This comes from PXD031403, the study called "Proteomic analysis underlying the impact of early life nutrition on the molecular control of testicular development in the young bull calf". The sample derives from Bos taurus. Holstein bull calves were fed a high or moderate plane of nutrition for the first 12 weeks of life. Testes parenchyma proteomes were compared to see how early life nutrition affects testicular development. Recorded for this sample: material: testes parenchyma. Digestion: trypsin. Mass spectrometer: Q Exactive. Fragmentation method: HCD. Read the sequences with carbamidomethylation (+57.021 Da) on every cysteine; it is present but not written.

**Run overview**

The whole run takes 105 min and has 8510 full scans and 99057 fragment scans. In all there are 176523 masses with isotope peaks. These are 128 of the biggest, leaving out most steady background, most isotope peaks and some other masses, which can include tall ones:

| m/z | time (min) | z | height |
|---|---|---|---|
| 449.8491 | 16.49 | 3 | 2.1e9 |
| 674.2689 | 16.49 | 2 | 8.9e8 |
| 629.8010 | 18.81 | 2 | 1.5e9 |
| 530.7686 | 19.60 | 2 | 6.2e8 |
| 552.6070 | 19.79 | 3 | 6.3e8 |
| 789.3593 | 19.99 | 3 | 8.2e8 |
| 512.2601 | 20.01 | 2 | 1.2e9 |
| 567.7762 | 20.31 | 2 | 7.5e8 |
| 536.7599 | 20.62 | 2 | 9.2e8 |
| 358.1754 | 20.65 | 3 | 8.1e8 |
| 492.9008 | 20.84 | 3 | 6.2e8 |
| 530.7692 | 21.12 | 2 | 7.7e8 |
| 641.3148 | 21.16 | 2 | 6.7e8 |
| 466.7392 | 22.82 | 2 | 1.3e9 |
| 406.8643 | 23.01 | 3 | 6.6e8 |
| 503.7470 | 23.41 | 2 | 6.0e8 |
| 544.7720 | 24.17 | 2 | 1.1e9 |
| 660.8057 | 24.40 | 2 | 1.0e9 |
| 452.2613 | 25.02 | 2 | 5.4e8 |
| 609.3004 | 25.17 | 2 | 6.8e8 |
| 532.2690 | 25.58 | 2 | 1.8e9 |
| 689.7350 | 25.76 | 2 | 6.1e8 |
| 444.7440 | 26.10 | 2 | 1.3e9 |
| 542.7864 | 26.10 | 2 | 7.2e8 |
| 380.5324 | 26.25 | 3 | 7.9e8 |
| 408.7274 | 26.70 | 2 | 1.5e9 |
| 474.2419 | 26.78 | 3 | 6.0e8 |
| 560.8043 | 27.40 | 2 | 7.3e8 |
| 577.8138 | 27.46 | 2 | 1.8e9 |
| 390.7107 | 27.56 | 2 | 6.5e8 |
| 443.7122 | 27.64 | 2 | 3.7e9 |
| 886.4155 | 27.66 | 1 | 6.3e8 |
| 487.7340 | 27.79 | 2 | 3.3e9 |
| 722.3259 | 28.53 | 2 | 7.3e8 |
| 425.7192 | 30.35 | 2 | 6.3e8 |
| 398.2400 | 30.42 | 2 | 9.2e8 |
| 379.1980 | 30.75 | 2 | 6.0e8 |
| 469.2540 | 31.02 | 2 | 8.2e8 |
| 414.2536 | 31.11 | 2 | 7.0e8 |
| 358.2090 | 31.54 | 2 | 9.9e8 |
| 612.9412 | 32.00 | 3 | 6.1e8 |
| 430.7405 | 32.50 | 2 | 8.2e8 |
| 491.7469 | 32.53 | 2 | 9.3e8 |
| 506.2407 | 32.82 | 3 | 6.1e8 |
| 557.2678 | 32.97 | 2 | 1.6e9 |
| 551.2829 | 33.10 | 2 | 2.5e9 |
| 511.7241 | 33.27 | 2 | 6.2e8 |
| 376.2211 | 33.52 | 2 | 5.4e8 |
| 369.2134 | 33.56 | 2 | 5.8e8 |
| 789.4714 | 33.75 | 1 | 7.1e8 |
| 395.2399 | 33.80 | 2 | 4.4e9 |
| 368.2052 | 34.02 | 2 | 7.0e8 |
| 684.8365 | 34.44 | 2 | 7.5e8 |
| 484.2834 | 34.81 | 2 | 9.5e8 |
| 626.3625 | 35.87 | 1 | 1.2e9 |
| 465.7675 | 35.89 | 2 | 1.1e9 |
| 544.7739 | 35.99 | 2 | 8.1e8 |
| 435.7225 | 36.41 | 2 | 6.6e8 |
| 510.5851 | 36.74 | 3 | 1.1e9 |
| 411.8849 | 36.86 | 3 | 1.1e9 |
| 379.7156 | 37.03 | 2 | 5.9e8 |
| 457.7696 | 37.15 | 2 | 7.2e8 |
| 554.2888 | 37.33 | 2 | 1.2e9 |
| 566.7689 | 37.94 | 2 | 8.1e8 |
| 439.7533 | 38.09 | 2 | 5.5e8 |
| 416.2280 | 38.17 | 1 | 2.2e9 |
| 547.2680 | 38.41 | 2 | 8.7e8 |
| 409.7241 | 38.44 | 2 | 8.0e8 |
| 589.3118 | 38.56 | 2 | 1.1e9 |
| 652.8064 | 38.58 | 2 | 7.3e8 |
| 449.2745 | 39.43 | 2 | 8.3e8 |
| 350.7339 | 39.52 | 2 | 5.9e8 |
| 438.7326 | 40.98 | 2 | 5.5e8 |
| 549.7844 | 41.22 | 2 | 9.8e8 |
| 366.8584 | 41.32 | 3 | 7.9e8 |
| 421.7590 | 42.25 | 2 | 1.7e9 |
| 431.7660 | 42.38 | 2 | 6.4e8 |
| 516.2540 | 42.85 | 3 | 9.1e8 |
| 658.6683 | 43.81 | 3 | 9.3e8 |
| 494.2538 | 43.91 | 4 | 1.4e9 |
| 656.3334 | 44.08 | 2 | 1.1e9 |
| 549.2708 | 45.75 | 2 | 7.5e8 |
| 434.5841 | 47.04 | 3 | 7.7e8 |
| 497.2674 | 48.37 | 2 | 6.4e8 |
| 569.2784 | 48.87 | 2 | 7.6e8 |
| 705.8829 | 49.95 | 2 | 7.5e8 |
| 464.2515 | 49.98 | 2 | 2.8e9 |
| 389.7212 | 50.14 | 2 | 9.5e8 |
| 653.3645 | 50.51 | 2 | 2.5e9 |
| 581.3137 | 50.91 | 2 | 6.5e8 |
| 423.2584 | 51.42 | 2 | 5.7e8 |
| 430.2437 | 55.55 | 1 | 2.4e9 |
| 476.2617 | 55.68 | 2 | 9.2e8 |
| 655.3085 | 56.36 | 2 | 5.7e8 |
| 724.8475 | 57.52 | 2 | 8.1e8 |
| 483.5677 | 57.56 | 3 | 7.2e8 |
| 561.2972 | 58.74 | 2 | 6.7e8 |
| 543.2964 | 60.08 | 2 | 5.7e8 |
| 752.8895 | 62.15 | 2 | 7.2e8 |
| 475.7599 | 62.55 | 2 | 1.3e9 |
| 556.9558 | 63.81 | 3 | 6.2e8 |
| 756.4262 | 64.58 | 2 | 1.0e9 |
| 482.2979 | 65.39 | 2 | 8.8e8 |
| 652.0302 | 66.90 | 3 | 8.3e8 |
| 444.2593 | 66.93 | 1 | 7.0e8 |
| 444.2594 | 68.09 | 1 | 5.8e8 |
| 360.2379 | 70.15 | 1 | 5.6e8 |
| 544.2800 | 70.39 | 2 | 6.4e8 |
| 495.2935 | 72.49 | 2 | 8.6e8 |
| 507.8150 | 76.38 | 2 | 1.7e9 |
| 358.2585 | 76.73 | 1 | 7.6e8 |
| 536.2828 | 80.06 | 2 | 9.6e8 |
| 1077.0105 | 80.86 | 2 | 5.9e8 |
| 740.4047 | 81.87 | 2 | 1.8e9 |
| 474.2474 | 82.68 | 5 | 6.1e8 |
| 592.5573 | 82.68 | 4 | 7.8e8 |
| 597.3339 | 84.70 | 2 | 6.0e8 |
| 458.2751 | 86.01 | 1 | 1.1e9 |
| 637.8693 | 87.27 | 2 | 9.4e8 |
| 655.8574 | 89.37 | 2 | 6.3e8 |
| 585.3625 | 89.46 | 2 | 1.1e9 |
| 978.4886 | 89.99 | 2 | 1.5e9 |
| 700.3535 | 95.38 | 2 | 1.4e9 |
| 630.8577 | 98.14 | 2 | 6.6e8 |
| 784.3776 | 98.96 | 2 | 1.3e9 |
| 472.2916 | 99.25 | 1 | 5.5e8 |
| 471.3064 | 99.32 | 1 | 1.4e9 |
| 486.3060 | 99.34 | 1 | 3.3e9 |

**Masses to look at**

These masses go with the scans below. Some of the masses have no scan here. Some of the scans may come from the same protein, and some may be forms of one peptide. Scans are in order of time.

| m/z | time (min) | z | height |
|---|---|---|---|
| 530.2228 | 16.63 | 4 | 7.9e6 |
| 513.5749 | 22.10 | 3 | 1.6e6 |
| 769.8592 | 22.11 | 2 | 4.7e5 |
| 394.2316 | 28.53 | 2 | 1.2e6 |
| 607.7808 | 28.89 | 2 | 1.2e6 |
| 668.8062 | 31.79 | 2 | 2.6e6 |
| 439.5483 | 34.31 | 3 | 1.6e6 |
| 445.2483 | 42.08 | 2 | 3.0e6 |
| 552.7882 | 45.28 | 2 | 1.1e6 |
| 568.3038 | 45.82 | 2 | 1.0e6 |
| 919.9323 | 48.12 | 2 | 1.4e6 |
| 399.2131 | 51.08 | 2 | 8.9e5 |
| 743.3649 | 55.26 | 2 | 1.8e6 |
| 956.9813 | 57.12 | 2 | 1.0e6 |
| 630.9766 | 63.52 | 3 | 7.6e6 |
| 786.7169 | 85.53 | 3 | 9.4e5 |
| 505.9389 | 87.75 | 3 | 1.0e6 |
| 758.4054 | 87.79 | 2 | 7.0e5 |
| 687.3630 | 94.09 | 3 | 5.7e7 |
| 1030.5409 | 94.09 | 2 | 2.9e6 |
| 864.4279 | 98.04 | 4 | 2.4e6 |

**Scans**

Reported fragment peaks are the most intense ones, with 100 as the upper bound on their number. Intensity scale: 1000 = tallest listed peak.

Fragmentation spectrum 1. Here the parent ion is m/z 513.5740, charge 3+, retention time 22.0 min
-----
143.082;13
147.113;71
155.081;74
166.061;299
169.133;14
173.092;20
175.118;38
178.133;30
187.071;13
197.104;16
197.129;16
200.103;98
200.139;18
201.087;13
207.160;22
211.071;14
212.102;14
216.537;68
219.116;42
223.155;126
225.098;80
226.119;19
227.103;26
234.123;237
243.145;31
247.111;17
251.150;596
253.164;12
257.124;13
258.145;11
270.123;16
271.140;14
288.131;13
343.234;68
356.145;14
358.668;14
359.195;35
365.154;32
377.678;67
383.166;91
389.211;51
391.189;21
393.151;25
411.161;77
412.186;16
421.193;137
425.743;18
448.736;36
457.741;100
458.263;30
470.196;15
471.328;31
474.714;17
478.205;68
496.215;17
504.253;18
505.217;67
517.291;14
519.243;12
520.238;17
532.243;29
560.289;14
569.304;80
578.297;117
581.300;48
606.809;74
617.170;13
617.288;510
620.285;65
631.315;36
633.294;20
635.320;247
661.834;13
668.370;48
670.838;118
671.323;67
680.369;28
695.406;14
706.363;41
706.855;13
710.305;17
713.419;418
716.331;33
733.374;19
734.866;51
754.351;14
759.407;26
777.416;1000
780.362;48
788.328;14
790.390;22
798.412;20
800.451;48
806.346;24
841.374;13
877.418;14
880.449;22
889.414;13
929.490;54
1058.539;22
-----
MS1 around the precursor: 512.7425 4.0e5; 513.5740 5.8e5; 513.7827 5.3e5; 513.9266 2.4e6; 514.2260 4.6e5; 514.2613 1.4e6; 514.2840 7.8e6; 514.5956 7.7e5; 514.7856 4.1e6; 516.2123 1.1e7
Ions assigned: y1 = 147.113, y4 = 519.243, y5 = 620.285, y6 = 733.374, y7 = 790.390, y8 = 877.418, b5 = 478.205, b6^2+ = 288.131, b9 = 806.346, y2-H2O = 258.145, b9-H2O = 788.328
Hits:
1) HEGPGPSSGITDQEK, probability 90%
Source protein: CCR4-NOT transcription complex subunit 10 (CNOT10, A4IFB6)

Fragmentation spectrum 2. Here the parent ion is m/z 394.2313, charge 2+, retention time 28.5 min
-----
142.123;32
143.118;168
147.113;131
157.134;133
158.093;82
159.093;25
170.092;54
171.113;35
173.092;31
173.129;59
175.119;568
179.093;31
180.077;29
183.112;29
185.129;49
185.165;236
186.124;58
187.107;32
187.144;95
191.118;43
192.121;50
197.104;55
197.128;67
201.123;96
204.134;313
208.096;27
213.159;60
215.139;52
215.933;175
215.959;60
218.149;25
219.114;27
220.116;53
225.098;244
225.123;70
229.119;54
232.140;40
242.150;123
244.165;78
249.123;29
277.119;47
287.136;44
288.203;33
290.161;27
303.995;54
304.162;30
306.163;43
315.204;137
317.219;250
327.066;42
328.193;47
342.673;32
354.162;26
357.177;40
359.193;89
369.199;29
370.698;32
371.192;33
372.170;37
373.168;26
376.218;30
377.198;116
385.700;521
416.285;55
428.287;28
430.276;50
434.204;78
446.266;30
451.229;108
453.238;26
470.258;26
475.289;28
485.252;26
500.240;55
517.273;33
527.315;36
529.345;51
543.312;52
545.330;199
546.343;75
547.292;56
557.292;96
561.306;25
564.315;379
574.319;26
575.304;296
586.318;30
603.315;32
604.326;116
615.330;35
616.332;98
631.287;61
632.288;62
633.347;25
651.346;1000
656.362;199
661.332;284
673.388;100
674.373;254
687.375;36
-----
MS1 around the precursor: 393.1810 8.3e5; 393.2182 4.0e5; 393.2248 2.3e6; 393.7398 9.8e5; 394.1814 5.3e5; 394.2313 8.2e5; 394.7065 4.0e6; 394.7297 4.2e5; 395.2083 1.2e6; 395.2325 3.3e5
Ions assigned: y1 = 147.113, y2 = 204.134, y3 = 317.219, y4 = 446.266, y5 = 575.304, y6 = 674.373, b2 = 213.159, y2-H2O = 186.124, y2-NH3 = 187.107, y5-H2O = 557.292, y6-H2O = 656.362, b4-H2O = 453.238, a2 = 185.165
Hits:
1) IVEELGK, probability 85%
2) IVEEGIK, probability 10%
The evidence is split between these peptides.
Source protein: Deubiquitinase DESI2 (DESI2, F1MNH5)

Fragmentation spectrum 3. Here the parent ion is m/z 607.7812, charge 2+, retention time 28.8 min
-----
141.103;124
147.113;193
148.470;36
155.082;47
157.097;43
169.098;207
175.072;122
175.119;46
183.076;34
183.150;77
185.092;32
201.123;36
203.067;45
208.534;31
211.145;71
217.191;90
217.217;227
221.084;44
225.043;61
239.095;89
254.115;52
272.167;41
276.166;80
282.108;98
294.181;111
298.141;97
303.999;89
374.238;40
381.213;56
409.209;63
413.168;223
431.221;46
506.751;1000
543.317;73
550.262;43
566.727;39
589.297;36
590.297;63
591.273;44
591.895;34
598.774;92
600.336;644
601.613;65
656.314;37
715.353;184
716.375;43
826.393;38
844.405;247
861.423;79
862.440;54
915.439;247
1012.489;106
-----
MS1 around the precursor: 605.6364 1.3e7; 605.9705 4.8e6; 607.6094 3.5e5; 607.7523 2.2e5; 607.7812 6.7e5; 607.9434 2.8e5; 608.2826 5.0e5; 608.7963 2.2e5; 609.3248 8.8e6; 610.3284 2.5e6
Ions assigned: y1 = 147.113, y3 = 374.238, y5 = 600.336, y6 = 715.353, y7 = 844.405, y8 = 915.439, y9 = 1012.489, y9^2+ = 506.751, y10^2+ = 550.262, b2 = 203.067, y7-H2O = 826.393, b3-H2O = 282.108, a2 = 175.072, prec-H2O^2+ = 598.774, internal PA-CO = 141.103, internal SP-CO = 157.097, internal PA = 169.098, internal SP = 185.092, internal PAE = 298.141, internal PAED = 413.168
Hits:
1) DSPAEDPENIK, probability 99%
Source protein: Eukaryotic translation initiation factor 4 gamma 3 (EIF4G3, A0A3Q1M1I5)

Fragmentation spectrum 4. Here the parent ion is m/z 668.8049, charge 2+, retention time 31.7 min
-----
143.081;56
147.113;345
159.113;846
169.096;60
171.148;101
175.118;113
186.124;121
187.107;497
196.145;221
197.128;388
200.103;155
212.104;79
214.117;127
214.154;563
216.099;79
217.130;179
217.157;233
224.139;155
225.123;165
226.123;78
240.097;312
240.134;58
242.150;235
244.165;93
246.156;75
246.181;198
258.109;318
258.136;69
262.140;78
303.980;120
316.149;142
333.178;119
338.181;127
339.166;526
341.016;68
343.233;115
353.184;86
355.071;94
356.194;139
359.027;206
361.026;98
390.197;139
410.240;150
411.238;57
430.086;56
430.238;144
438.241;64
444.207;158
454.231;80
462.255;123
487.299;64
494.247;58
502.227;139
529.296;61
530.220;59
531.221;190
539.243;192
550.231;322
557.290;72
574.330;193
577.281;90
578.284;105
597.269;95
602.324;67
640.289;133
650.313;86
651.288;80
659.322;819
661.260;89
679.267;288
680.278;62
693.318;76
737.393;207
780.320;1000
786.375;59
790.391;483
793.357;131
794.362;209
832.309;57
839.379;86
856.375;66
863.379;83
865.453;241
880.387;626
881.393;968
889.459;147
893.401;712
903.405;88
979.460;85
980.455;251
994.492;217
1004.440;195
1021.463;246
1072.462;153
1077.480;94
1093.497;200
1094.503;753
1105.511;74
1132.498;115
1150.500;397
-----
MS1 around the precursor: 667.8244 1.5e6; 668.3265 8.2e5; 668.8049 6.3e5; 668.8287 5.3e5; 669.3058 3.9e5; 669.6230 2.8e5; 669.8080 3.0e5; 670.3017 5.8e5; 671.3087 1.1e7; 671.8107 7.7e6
Ions assigned: y1 = 147.113, y2 = 262.140, y3 = 333.178, y4 = 390.197, y5 = 550.231, y6 = 679.267, y7 = 780.320, y8 = 893.401, y9 = 1021.463, y10 = 1150.500, b2 = 187.107, b3 = 316.149, b4 = 444.207, b5 = 557.290, b9 = 1004.440, y6-H2O = 661.260, y9-H2O^2+ = 502.227, y10-H2O = 1132.498, b2-H2O = 169.096, a2 = 159.113, a5 = 529.296
Hits:
1) SVEQLTECGADK, probability 99%
Source protein: Gamma-parvin (PARVG, A0A3Q1MWG8)
Likely also present: QINVSTDDSEVK, charge 2, m/z 667.82; its peaks: b2 = 242.150, y2 = 246.181, b3 = 356.194, y4 = 462.255, y5 = 577.281, y7 = 793.357, y8 = 880.387, y9 = 979.460, y10 = 1093.497

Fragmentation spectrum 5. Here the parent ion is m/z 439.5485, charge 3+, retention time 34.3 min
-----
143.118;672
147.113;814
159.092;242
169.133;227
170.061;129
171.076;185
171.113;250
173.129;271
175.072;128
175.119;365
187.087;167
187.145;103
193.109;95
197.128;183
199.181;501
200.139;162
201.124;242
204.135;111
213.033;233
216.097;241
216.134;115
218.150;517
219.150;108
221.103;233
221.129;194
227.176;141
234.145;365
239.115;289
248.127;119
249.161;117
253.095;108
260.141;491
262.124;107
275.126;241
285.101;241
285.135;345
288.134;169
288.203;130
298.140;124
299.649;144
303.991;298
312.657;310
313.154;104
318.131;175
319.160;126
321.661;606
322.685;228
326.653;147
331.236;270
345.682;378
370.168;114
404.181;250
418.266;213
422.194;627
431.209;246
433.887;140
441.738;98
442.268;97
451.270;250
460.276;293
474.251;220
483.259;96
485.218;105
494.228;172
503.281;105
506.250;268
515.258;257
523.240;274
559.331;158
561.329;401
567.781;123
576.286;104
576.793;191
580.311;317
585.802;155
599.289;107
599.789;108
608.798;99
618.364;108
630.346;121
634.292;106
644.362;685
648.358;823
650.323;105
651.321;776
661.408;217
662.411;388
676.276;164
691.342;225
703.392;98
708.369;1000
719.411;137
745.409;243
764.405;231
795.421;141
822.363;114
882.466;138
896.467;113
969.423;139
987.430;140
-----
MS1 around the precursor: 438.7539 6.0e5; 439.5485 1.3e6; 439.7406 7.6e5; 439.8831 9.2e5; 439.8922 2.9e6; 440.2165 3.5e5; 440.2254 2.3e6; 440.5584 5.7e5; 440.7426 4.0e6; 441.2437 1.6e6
Ions assigned: y1 = 147.113, y2 = 234.145, y4 = 418.266, y6 = 644.362, y6^2+ = 322.685, y7 = 745.409, y8 = 882.466, y8^2+ = 441.738, y9^2+ = 515.258, b2 = 288.134, y2-H2O = 216.134, y4-NH3^2+ = 201.124, y9-CH4SO^2+ = 483.259, y9-H2O^2+ = 506.250, y10-H2O^2+ = 599.289, a2 = 260.141, immonium W = 159.092, y10-H2O^2+ iso1 = 599.789
Hits:
1) TWM[Oxidation]HTPEALSK, probability 99%
Source protein: PTB domain-containing engulfment adapter protein 1 (GULP1, Q32L51)
Likely also present: FHHTFSTEIAK, charge 3, m/z 439.89; its peaks: y2 = 218.150, b2 = 285.135, y3 = 331.236, b3 = 422.194, y4 = 460.276, b4 = 523.240, y6 = 648.358, y7 = 795.421, y8 = 896.467, b8 = 987.430

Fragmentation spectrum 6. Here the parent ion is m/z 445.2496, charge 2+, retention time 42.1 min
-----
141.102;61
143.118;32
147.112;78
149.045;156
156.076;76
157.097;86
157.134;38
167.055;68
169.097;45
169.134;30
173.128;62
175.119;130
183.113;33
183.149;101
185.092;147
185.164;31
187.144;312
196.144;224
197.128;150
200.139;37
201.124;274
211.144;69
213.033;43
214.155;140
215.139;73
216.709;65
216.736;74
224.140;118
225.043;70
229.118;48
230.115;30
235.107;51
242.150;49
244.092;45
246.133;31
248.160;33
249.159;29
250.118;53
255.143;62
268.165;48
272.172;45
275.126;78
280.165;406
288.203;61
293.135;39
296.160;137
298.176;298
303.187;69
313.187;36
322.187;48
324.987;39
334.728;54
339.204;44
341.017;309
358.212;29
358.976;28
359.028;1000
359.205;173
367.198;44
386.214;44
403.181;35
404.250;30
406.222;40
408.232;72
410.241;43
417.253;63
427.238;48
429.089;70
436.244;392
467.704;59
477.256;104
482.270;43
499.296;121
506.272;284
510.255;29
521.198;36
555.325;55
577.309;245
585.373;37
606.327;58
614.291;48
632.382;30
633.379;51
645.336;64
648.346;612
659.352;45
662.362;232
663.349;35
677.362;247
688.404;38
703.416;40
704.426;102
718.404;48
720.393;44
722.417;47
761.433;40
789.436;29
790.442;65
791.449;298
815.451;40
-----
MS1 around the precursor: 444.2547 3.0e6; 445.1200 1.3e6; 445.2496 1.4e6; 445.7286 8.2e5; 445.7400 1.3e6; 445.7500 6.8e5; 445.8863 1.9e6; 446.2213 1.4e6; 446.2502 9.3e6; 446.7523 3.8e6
Ions assigned: y1 = 175.119, y2 = 272.172, y3 = 359.205, y4 = 506.272, y5 = 577.309, y6 = 648.346, y7 = 761.433, b2 = 242.150, b3 = 313.187, y2-NH3 = 255.143, b2-H2O = 224.140, b3-NH3 = 296.160, b4-NH3 = 367.198, a2 = 214.155, prec-H2O^2+ = 436.244
Hits:
1) QLAAFSPR, probability 99%
Source protein: Transmembrane protein 201 (TMEM201, Q32PF0)

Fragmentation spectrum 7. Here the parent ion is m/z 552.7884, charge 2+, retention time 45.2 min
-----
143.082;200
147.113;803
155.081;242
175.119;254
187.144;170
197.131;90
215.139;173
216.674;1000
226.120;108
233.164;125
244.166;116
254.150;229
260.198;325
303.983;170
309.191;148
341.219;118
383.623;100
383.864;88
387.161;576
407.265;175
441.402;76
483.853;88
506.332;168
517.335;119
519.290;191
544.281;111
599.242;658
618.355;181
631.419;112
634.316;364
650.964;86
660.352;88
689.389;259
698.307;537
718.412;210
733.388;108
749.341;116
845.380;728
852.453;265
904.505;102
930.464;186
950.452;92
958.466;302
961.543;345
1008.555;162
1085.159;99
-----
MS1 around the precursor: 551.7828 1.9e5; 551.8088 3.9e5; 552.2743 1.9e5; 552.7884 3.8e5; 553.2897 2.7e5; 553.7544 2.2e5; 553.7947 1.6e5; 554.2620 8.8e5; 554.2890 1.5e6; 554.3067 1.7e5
Ions assigned: y1 = 147.113, y2 = 260.198, y3 = 407.265, y4 = 506.332, y6 = 718.412, b3 = 387.161, b5 = 599.242, b6 = 698.307, b7 = 845.380, b8 = 958.466, y8-H2O = 930.464, prec-NH3^2+ = 544.281
Hits:
1) RDDPDVFLK, probability 99%
Source protein: SH2 domain-containing protein 1A (SH2D1A, Q3ZBB1)

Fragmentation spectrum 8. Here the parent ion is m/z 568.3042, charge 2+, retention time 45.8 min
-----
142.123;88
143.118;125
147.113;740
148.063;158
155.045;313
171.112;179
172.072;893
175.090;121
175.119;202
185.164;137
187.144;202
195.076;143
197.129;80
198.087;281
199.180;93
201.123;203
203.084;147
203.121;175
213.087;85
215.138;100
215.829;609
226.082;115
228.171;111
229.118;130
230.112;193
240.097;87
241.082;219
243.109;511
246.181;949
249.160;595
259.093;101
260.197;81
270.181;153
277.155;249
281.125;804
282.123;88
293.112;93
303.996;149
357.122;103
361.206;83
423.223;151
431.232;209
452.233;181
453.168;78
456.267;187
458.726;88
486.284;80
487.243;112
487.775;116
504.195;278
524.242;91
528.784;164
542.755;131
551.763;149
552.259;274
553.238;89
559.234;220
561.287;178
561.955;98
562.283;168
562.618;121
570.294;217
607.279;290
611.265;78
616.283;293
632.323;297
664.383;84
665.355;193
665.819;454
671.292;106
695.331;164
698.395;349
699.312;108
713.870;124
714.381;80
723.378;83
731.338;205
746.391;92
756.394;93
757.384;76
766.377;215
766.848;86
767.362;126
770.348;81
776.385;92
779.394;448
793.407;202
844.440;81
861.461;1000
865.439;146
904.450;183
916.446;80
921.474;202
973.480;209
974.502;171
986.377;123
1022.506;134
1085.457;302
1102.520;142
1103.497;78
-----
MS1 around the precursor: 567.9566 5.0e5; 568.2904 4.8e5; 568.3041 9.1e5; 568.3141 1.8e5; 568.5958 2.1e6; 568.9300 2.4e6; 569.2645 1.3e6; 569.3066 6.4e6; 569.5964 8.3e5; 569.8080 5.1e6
Ions assigned: y1 = 147.113, y3 = 423.223, y4 = 552.259, y5 = 665.355, y6 = 793.407, y7 = 921.474, y8 = 1022.506, b2 = 215.138, y6-NH3 = 776.385, y7-NH3 = 904.450, y7-H2O^2+ = 452.233, b2-H2O = 197.129, a2 = 187.144
Hits:
1) LTQQLEFEK, probability 90%
Source protein: CTTNBP2 N-terminal like (CTTNBP2NL, F1MUH9)
Likely also present: GNAMVEEGHFAAEDVK, charge 3, m/z 568.59; its peaks: b2 = 172.072, b3 = 243.109, y2 = 246.181, y3 = 361.206, y5 = 561.287, y6 = 632.323, y7 = 779.394, y8 = 916.446, y10 = 1102.520

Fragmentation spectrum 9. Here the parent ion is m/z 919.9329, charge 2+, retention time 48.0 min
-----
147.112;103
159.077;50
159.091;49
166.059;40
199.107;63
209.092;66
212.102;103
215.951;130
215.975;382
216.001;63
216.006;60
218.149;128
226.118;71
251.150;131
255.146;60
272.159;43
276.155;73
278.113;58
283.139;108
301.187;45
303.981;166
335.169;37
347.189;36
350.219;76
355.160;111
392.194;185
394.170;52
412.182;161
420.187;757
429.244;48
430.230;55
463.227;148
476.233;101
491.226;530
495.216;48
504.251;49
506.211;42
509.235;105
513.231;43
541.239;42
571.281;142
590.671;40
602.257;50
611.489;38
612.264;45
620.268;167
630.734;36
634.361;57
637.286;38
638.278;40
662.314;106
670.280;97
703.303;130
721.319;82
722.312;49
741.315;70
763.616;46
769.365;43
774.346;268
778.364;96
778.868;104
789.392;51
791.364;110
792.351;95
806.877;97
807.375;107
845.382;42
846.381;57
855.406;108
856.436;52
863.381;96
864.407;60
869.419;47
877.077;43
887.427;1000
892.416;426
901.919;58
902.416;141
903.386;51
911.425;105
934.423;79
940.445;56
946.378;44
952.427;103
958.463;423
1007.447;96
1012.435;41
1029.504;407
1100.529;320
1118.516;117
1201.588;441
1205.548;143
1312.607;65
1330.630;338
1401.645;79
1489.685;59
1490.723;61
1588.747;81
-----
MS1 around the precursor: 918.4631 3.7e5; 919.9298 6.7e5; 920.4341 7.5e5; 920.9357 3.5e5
Ions assigned: y1 = 147.112, y2 = 218.149, y3 = 347.189, y4 = 476.233, y5 = 662.314, y7 = 887.427, y8 = 958.463, y9 = 1029.504, y10 = 1100.529, y11 = 1201.588, y12 = 1330.630, y13 = 1401.645, y15^2+ = 778.364, y16^2+ = 806.877, y17^2+ = 855.406, b6 = 509.235, b7 = 638.278, b11 = 952.427, y7-H2O = 869.419, y8-H2O = 940.445, y12-H2O = 1312.607, y15-H2O^2+ = 769.365, b2-H2O = 209.092, b5-H2O = 420.187, b6-H2O = 491.226, b7-H2O = 620.268, b8-H2O = 721.319, b9-H2O = 792.351, b10-H2O = 863.381, b11-H2O = 934.423, a2 = 199.107, prec-NH3^2+ = 911.425, internal GPG = 212.102, internal PQ = 226.118, internal GPGA = 283.139, internal PGAE = 355.160, internal PQWE = 541.239, internal PQWEE = 670.280, internal PQWEEA = 741.315, immonium W = 159.091, y15^2+ iso1 = 778.868, y16^2+ iso1 = 807.375
Hits:
1) EPGPGAETAAAPQWEEAK, probability 99%
Source protein: 5'-nucleotidase, cytosolic IA (NT5C1A, E1BF39)

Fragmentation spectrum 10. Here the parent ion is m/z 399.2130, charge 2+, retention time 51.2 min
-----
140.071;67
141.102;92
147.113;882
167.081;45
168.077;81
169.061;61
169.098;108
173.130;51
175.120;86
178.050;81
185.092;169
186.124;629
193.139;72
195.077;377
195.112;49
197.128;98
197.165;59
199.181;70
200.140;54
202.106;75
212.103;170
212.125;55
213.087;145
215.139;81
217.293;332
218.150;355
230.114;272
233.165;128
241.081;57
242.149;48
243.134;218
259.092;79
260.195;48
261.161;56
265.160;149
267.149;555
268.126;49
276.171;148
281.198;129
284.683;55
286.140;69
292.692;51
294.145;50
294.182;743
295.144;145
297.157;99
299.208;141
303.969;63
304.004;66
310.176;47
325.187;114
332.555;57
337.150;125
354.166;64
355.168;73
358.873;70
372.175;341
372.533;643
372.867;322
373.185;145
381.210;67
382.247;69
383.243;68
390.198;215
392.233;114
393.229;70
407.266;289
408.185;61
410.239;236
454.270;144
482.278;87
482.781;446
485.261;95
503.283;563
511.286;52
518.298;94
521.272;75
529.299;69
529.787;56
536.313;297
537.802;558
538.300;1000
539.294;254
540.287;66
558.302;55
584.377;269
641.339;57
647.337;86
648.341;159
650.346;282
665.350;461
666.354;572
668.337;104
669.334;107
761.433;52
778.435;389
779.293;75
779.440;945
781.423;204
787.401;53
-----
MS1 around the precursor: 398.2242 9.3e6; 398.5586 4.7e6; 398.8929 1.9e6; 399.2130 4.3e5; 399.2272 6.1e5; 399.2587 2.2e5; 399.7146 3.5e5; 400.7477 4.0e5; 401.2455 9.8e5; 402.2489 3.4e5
Ions assigned: y1 = 147.113, y2 = 218.150, y4 = 390.198, y5 = 503.283, y6 = 650.346, b2 = 295.144, y2-H2O = 200.140, a2 = 267.149
Hits:
1) FFIGDAK, probability 98%
Source protein: Aquaporin-8 (AQP8, A0A3S5ZPM1)

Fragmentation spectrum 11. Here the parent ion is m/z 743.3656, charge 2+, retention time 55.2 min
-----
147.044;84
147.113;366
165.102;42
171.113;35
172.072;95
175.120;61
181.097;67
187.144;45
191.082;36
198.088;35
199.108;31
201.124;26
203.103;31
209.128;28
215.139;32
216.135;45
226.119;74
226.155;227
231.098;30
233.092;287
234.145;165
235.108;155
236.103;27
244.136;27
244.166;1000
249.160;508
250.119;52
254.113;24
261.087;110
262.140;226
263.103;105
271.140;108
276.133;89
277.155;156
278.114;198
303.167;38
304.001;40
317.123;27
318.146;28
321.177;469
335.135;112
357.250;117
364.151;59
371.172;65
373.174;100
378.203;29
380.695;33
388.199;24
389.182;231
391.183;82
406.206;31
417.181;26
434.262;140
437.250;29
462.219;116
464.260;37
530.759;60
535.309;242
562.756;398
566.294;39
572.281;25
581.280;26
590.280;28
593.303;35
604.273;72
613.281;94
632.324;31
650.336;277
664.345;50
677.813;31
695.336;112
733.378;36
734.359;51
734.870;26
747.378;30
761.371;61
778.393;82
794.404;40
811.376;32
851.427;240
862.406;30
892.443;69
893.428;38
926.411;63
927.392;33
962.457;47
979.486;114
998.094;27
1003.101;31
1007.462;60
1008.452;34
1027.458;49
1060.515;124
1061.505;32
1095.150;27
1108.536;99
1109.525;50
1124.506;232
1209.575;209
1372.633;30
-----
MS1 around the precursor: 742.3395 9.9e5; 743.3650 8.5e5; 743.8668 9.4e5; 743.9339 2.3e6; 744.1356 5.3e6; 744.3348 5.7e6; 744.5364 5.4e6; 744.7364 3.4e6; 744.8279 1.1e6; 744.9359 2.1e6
Ions assigned: y1 = 175.120, y3 = 437.250, y4 = 566.294, y5 = 695.336, y6 = 794.404, y7 = 851.427, y8 = 979.486, y9 = 1108.536, y10 = 1209.575, y11 = 1372.633, b2 = 277.155, b3 = 378.203, y8-NH3 = 962.457, y11-H2O^2+ = 677.813, a2 = 249.160, prec-H2O^2+ = 734.359
Hits:
1) IYTEQGVEEYVR, probability 99%
Source protein: 5'-nucleotidase, cytosolic IA (NT5C1A, E1BF39)

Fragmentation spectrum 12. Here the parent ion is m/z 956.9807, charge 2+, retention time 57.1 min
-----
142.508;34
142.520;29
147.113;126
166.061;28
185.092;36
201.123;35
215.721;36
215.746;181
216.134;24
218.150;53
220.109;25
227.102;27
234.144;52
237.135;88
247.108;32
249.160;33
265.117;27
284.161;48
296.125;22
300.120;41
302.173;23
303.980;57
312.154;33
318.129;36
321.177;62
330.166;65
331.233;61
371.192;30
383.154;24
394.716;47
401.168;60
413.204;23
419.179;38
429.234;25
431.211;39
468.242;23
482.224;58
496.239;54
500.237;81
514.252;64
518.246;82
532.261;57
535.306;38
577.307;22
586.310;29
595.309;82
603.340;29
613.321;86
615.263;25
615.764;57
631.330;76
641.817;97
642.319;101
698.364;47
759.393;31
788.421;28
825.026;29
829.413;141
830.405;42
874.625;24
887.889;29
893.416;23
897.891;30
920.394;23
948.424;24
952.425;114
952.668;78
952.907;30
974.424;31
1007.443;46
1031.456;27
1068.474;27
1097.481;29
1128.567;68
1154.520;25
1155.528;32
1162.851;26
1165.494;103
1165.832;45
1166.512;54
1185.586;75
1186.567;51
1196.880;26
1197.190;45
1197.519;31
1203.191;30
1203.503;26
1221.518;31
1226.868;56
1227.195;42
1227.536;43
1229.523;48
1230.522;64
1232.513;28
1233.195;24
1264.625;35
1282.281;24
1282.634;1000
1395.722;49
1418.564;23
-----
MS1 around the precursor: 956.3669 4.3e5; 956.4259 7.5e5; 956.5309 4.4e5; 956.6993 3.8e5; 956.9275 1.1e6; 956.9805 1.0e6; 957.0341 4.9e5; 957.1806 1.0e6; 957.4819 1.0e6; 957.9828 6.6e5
Ions assigned: y1 = 147.113, y2 = 218.150, y4 = 468.242, y7 = 829.413, y10 = 1128.567, y11 = 1185.586, y12^2+ = 641.817, y13 = 1395.722, y13^2+ = 698.364, b2 = 201.123, b3 = 302.173, b5 = 518.246, b6 = 631.330, b13 = 1282.634, b3-H2O = 284.161, b4-H2O = 371.192, b5-H2O = 500.237, b6-H2O = 613.321, b13-H2O = 1264.625, internal TSE-H2O = 300.120, internal SEL-H2O = 312.154, internal TSE = 318.129, internal SEL = 330.166, internal TTSE = 419.179, internal TSEL = 431.211, y12^2+ iso1 = 642.319
Hits:
1) VTTSELPGPTTPTYSYAK, probability 99%
Source protein: CTTNBP2 N-terminal like (CTTNBP2NL, F1MUH9)

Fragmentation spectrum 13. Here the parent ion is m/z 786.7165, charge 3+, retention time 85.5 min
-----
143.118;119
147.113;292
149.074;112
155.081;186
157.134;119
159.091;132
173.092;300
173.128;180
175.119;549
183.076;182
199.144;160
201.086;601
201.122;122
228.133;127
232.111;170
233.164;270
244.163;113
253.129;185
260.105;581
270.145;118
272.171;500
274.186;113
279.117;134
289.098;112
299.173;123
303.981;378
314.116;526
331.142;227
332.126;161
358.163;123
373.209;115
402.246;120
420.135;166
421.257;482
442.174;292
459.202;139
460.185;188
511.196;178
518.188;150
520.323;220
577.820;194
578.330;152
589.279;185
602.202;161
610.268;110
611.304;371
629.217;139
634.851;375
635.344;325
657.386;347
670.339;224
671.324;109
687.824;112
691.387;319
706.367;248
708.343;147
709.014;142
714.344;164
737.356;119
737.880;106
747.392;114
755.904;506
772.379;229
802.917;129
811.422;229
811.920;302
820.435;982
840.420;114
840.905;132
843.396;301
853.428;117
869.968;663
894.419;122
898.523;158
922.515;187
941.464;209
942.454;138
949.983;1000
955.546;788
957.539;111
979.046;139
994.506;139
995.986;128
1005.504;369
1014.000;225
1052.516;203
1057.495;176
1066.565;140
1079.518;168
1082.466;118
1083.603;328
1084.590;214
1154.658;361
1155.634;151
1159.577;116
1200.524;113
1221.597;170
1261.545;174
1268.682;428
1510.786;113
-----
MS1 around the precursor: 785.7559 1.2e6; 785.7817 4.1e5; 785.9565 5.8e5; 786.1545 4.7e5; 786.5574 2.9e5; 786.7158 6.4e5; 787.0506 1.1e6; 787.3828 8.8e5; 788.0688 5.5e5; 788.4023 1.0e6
Ions assigned: y1 = 175.119, y2 = 274.186, y3 = 421.257, y4 = 520.323, y5 = 657.386, y7 = 898.523, y8 = 955.546, y9 = 1083.603, y10 = 1154.658, y10^2+ = 577.820, y11 = 1268.682, y11^2+ = 634.851, y12^2+ = 691.387, y13 = 1510.786, y13^2+ = 755.904, y14^2+ = 820.435, y15^2+ = 869.968, y16^2+ = 949.983, y17^2+ = 1014.000, y18^2+ = 1079.518, b2 = 201.086, b3 = 332.126, b4 = 460.185, y9-NH3 = 1066.565, y13-NH3^2+ = 747.392, y14-H2O^2+ = 811.422, y14-NH3^2+ = 811.920, y16-NH3^2+ = 941.464, y17-NH3^2+ = 1005.504, b2-H2O = 183.076, b3-H2O = 314.116, b4-H2O = 442.174, b5-H2O = 602.202, a2 = 173.092, internal LN = 228.133, internal MQ-CO = 232.111, internal MQ = 260.105, internal QC = 289.098, internal LNA = 299.173, internal AMQ = 331.142, internal VEE = 358.163, internal MQC = 420.135, internal CVEE = 518.188
Hits:
1) EAMQCVEELNAQGLQHVFVR, probability 99%
Source protein: Eukaryotic translation initiation factor 4 gamma 3 (EIF4G3, A0A3Q1M1I5)

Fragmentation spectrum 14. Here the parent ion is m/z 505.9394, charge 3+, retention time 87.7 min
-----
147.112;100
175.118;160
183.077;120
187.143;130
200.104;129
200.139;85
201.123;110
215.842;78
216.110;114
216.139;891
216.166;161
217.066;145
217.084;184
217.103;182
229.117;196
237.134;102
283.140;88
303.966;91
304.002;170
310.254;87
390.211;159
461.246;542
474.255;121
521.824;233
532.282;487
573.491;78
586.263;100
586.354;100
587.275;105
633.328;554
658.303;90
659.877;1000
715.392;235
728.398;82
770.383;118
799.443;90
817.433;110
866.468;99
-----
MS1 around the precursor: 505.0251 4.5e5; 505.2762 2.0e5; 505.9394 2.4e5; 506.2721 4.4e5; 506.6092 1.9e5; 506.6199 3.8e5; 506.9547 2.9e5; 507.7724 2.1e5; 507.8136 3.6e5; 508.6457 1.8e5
Ions assigned: y1 = 175.118, y3 = 390.211, y4 = 461.246, y5 = 532.282, y6 = 633.328, b2 = 229.117, b5 = 586.263, b7 = 770.383, y7-H2O = 728.398, y8-H2O = 799.443, a2 = 201.123
Hits:
1) LDVEEIALTAASQR, probability 99%
Source protein: Gamma-parvin (PARVG, A0A3Q1MWG8)

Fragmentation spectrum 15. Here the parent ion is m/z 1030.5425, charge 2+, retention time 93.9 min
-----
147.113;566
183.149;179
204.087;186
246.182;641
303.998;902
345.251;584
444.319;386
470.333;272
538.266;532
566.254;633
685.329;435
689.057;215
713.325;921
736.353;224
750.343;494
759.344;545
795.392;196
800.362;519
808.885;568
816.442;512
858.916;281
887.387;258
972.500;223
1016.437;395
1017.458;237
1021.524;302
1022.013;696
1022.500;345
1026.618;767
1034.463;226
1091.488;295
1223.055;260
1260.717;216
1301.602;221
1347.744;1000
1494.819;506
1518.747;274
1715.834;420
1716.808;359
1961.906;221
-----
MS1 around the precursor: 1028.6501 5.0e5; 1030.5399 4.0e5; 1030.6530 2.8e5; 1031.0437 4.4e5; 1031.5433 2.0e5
Ions assigned: y1 = 147.113, y2 = 246.182, y3 = 345.251, y4 = 444.319, y10 = 1026.618, y12 = 1260.717, y13 = 1347.744, y14 = 1494.819, y15^2+ = 816.442, b5 = 566.254, b6 = 713.325, b7 = 800.362, b8 = 887.387, b9 = 1034.463, b10 = 1091.488, b12 = 1301.602, b14^2+ = 759.344, b15^2+ = 808.885, b16 = 1715.834, b9-H2O = 1016.437, b14-H2O^2+ = 750.343, a5 = 538.266, a6 = 685.329, prec-H2O^2+ = 1021.524, prec-NH3^2+ = 1022.013
Hits:
1) ALEDHFSSFGPISEVVVVK, probability 99%
Source protein: RNA binding motif protein 3 (RBM3, F6RBQ9)

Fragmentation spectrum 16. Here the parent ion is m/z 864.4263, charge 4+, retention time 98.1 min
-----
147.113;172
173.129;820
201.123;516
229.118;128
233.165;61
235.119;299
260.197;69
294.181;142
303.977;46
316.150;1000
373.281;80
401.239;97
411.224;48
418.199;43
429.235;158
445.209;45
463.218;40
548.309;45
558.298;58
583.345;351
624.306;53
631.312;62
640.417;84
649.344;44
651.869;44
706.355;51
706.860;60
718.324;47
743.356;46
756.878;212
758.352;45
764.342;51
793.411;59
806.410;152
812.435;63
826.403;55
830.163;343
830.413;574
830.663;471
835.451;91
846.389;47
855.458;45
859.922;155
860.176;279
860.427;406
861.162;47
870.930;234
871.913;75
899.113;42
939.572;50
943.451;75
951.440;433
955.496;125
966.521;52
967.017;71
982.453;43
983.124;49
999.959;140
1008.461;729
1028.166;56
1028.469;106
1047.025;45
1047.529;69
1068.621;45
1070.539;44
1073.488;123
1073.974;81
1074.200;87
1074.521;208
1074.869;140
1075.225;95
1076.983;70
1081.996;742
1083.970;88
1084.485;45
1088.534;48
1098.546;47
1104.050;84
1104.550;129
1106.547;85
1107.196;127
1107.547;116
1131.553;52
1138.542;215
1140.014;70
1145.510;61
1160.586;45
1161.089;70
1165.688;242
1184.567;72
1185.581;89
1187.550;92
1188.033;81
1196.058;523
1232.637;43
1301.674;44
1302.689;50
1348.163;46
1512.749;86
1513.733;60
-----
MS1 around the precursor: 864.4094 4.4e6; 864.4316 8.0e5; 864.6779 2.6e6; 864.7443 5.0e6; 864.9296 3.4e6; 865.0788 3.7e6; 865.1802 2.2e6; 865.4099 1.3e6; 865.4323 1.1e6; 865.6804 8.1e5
Ions assigned: y1 = 147.113, y2 = 260.197, y3 = 373.281, y9 = 1068.621, y10 = 1165.688, y10^2+ = 583.345, y11^2+ = 651.869, y14^2+ = 835.451, y16^2+ = 966.521, y18^2+ = 1104.050, y19^2+ = 1160.586, y27^3+ = 1074.200, y28^3+ = 1106.547, y28^4+ = 830.163, b2 = 235.119, b18^2+ = 1076.983, b18^3+ = 718.324, b19^2+ = 1145.510, b7-H2O = 743.356, prec-H2O^4+ = 859.922, prec-NH3^4+ = 860.176, y28^4+ iso1 = 830.413, y28^4+ iso2 = 830.663, prec-NH3^4+ iso1 = 860.427, y16^2+ iso1 = 967.017, y18^2+ iso1 = 1104.550, y19^2+ iso1 = 1161.089
Hits:
1) HPPEDGKPNYLN[Deamidated]CYVYGFHPPQIEIDLLK, probability 80%
2) none of these, probability 20%
Source protein: Beta-2-microglobulin (B2M, P01888), if the peptide is right

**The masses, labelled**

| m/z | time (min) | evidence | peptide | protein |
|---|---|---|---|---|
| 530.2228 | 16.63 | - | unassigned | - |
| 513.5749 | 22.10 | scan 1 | HEGPGPSSGITDQEK | CNOT10 |
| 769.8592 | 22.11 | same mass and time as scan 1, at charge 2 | HEGPGPSSGITDQEK | CNOT10 |
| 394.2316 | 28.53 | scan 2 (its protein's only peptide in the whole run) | IVEELGK | DESI2 (rests on one peptide) |
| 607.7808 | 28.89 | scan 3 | DSPAEDPENIK | EIF4G3 |
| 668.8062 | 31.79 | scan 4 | SVEQLTECGADK | PARVG |
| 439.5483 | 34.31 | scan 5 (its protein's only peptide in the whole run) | TWM[Oxidation]HTPEALSK | GULP1 (rests on one peptide) |
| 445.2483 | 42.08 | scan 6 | QLAAFSPR | TMEM201 |
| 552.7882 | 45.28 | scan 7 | RDDPDVFLK | SH2D1A |
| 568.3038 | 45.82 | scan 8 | LTQQLEFEK | CTTNBP2NL |
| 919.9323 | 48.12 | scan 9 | EPGPGAETAAAPQWEEAK | NT5C1A |
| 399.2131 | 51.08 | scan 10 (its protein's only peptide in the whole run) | FFIGDAK | AQP8 (rests on one peptide) |
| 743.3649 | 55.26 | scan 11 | IYTEQGVEEYVR | NT5C1A |
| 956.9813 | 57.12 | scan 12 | VTTSELPGPTTPTYSYAK | CTTNBP2NL |
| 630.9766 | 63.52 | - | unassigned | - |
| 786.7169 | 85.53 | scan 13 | EAMQCVEELNAQGLQHVFVR | EIF4G3 |
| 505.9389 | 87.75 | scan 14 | LDVEEIALTAASQR | PARVG |
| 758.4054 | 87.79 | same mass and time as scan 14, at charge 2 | LDVEEIALTAASQR | PARVG |
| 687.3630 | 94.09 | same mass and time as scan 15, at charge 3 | ALEDHFSSFGPISEVVVVK | RBM3 |
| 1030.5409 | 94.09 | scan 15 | ALEDHFSSFGPISEVVVVK | RBM3 |
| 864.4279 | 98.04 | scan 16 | HPPEDGKPNYLN[Deamidated]CYVYGFHPPQIEIDLLK (uncertain) | B2M, if the peptide is right |

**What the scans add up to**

- Scans 3 and 13: 2 peptides of Eukaryotic translation initiation factor 4 gamma 3 (EIF4G3, A0A3Q1M1I5). These scans cover residues 1051-1061 and 1552-1571 of its 1896 residues.
- Scans 4 and 14: 2 peptides of Gamma-parvin (PARVG, A0A3Q1MWG8). These scans cover residues 187-200 and 276-287 of its 428 residues.
- Scans 8 and 12: 2 peptides of CTTNBP2 N-terminal like (CTTNBP2NL, F1MUH9). These scans cover residues 143-151 and 330-347 of its 639 residues.
- Scans 9 and 11: 2 peptides of 5'-nucleotidase, cytosolic IA (NT5C1A, E1BF39). These scans cover residues 11-28 and 67-78 of its 365 residues.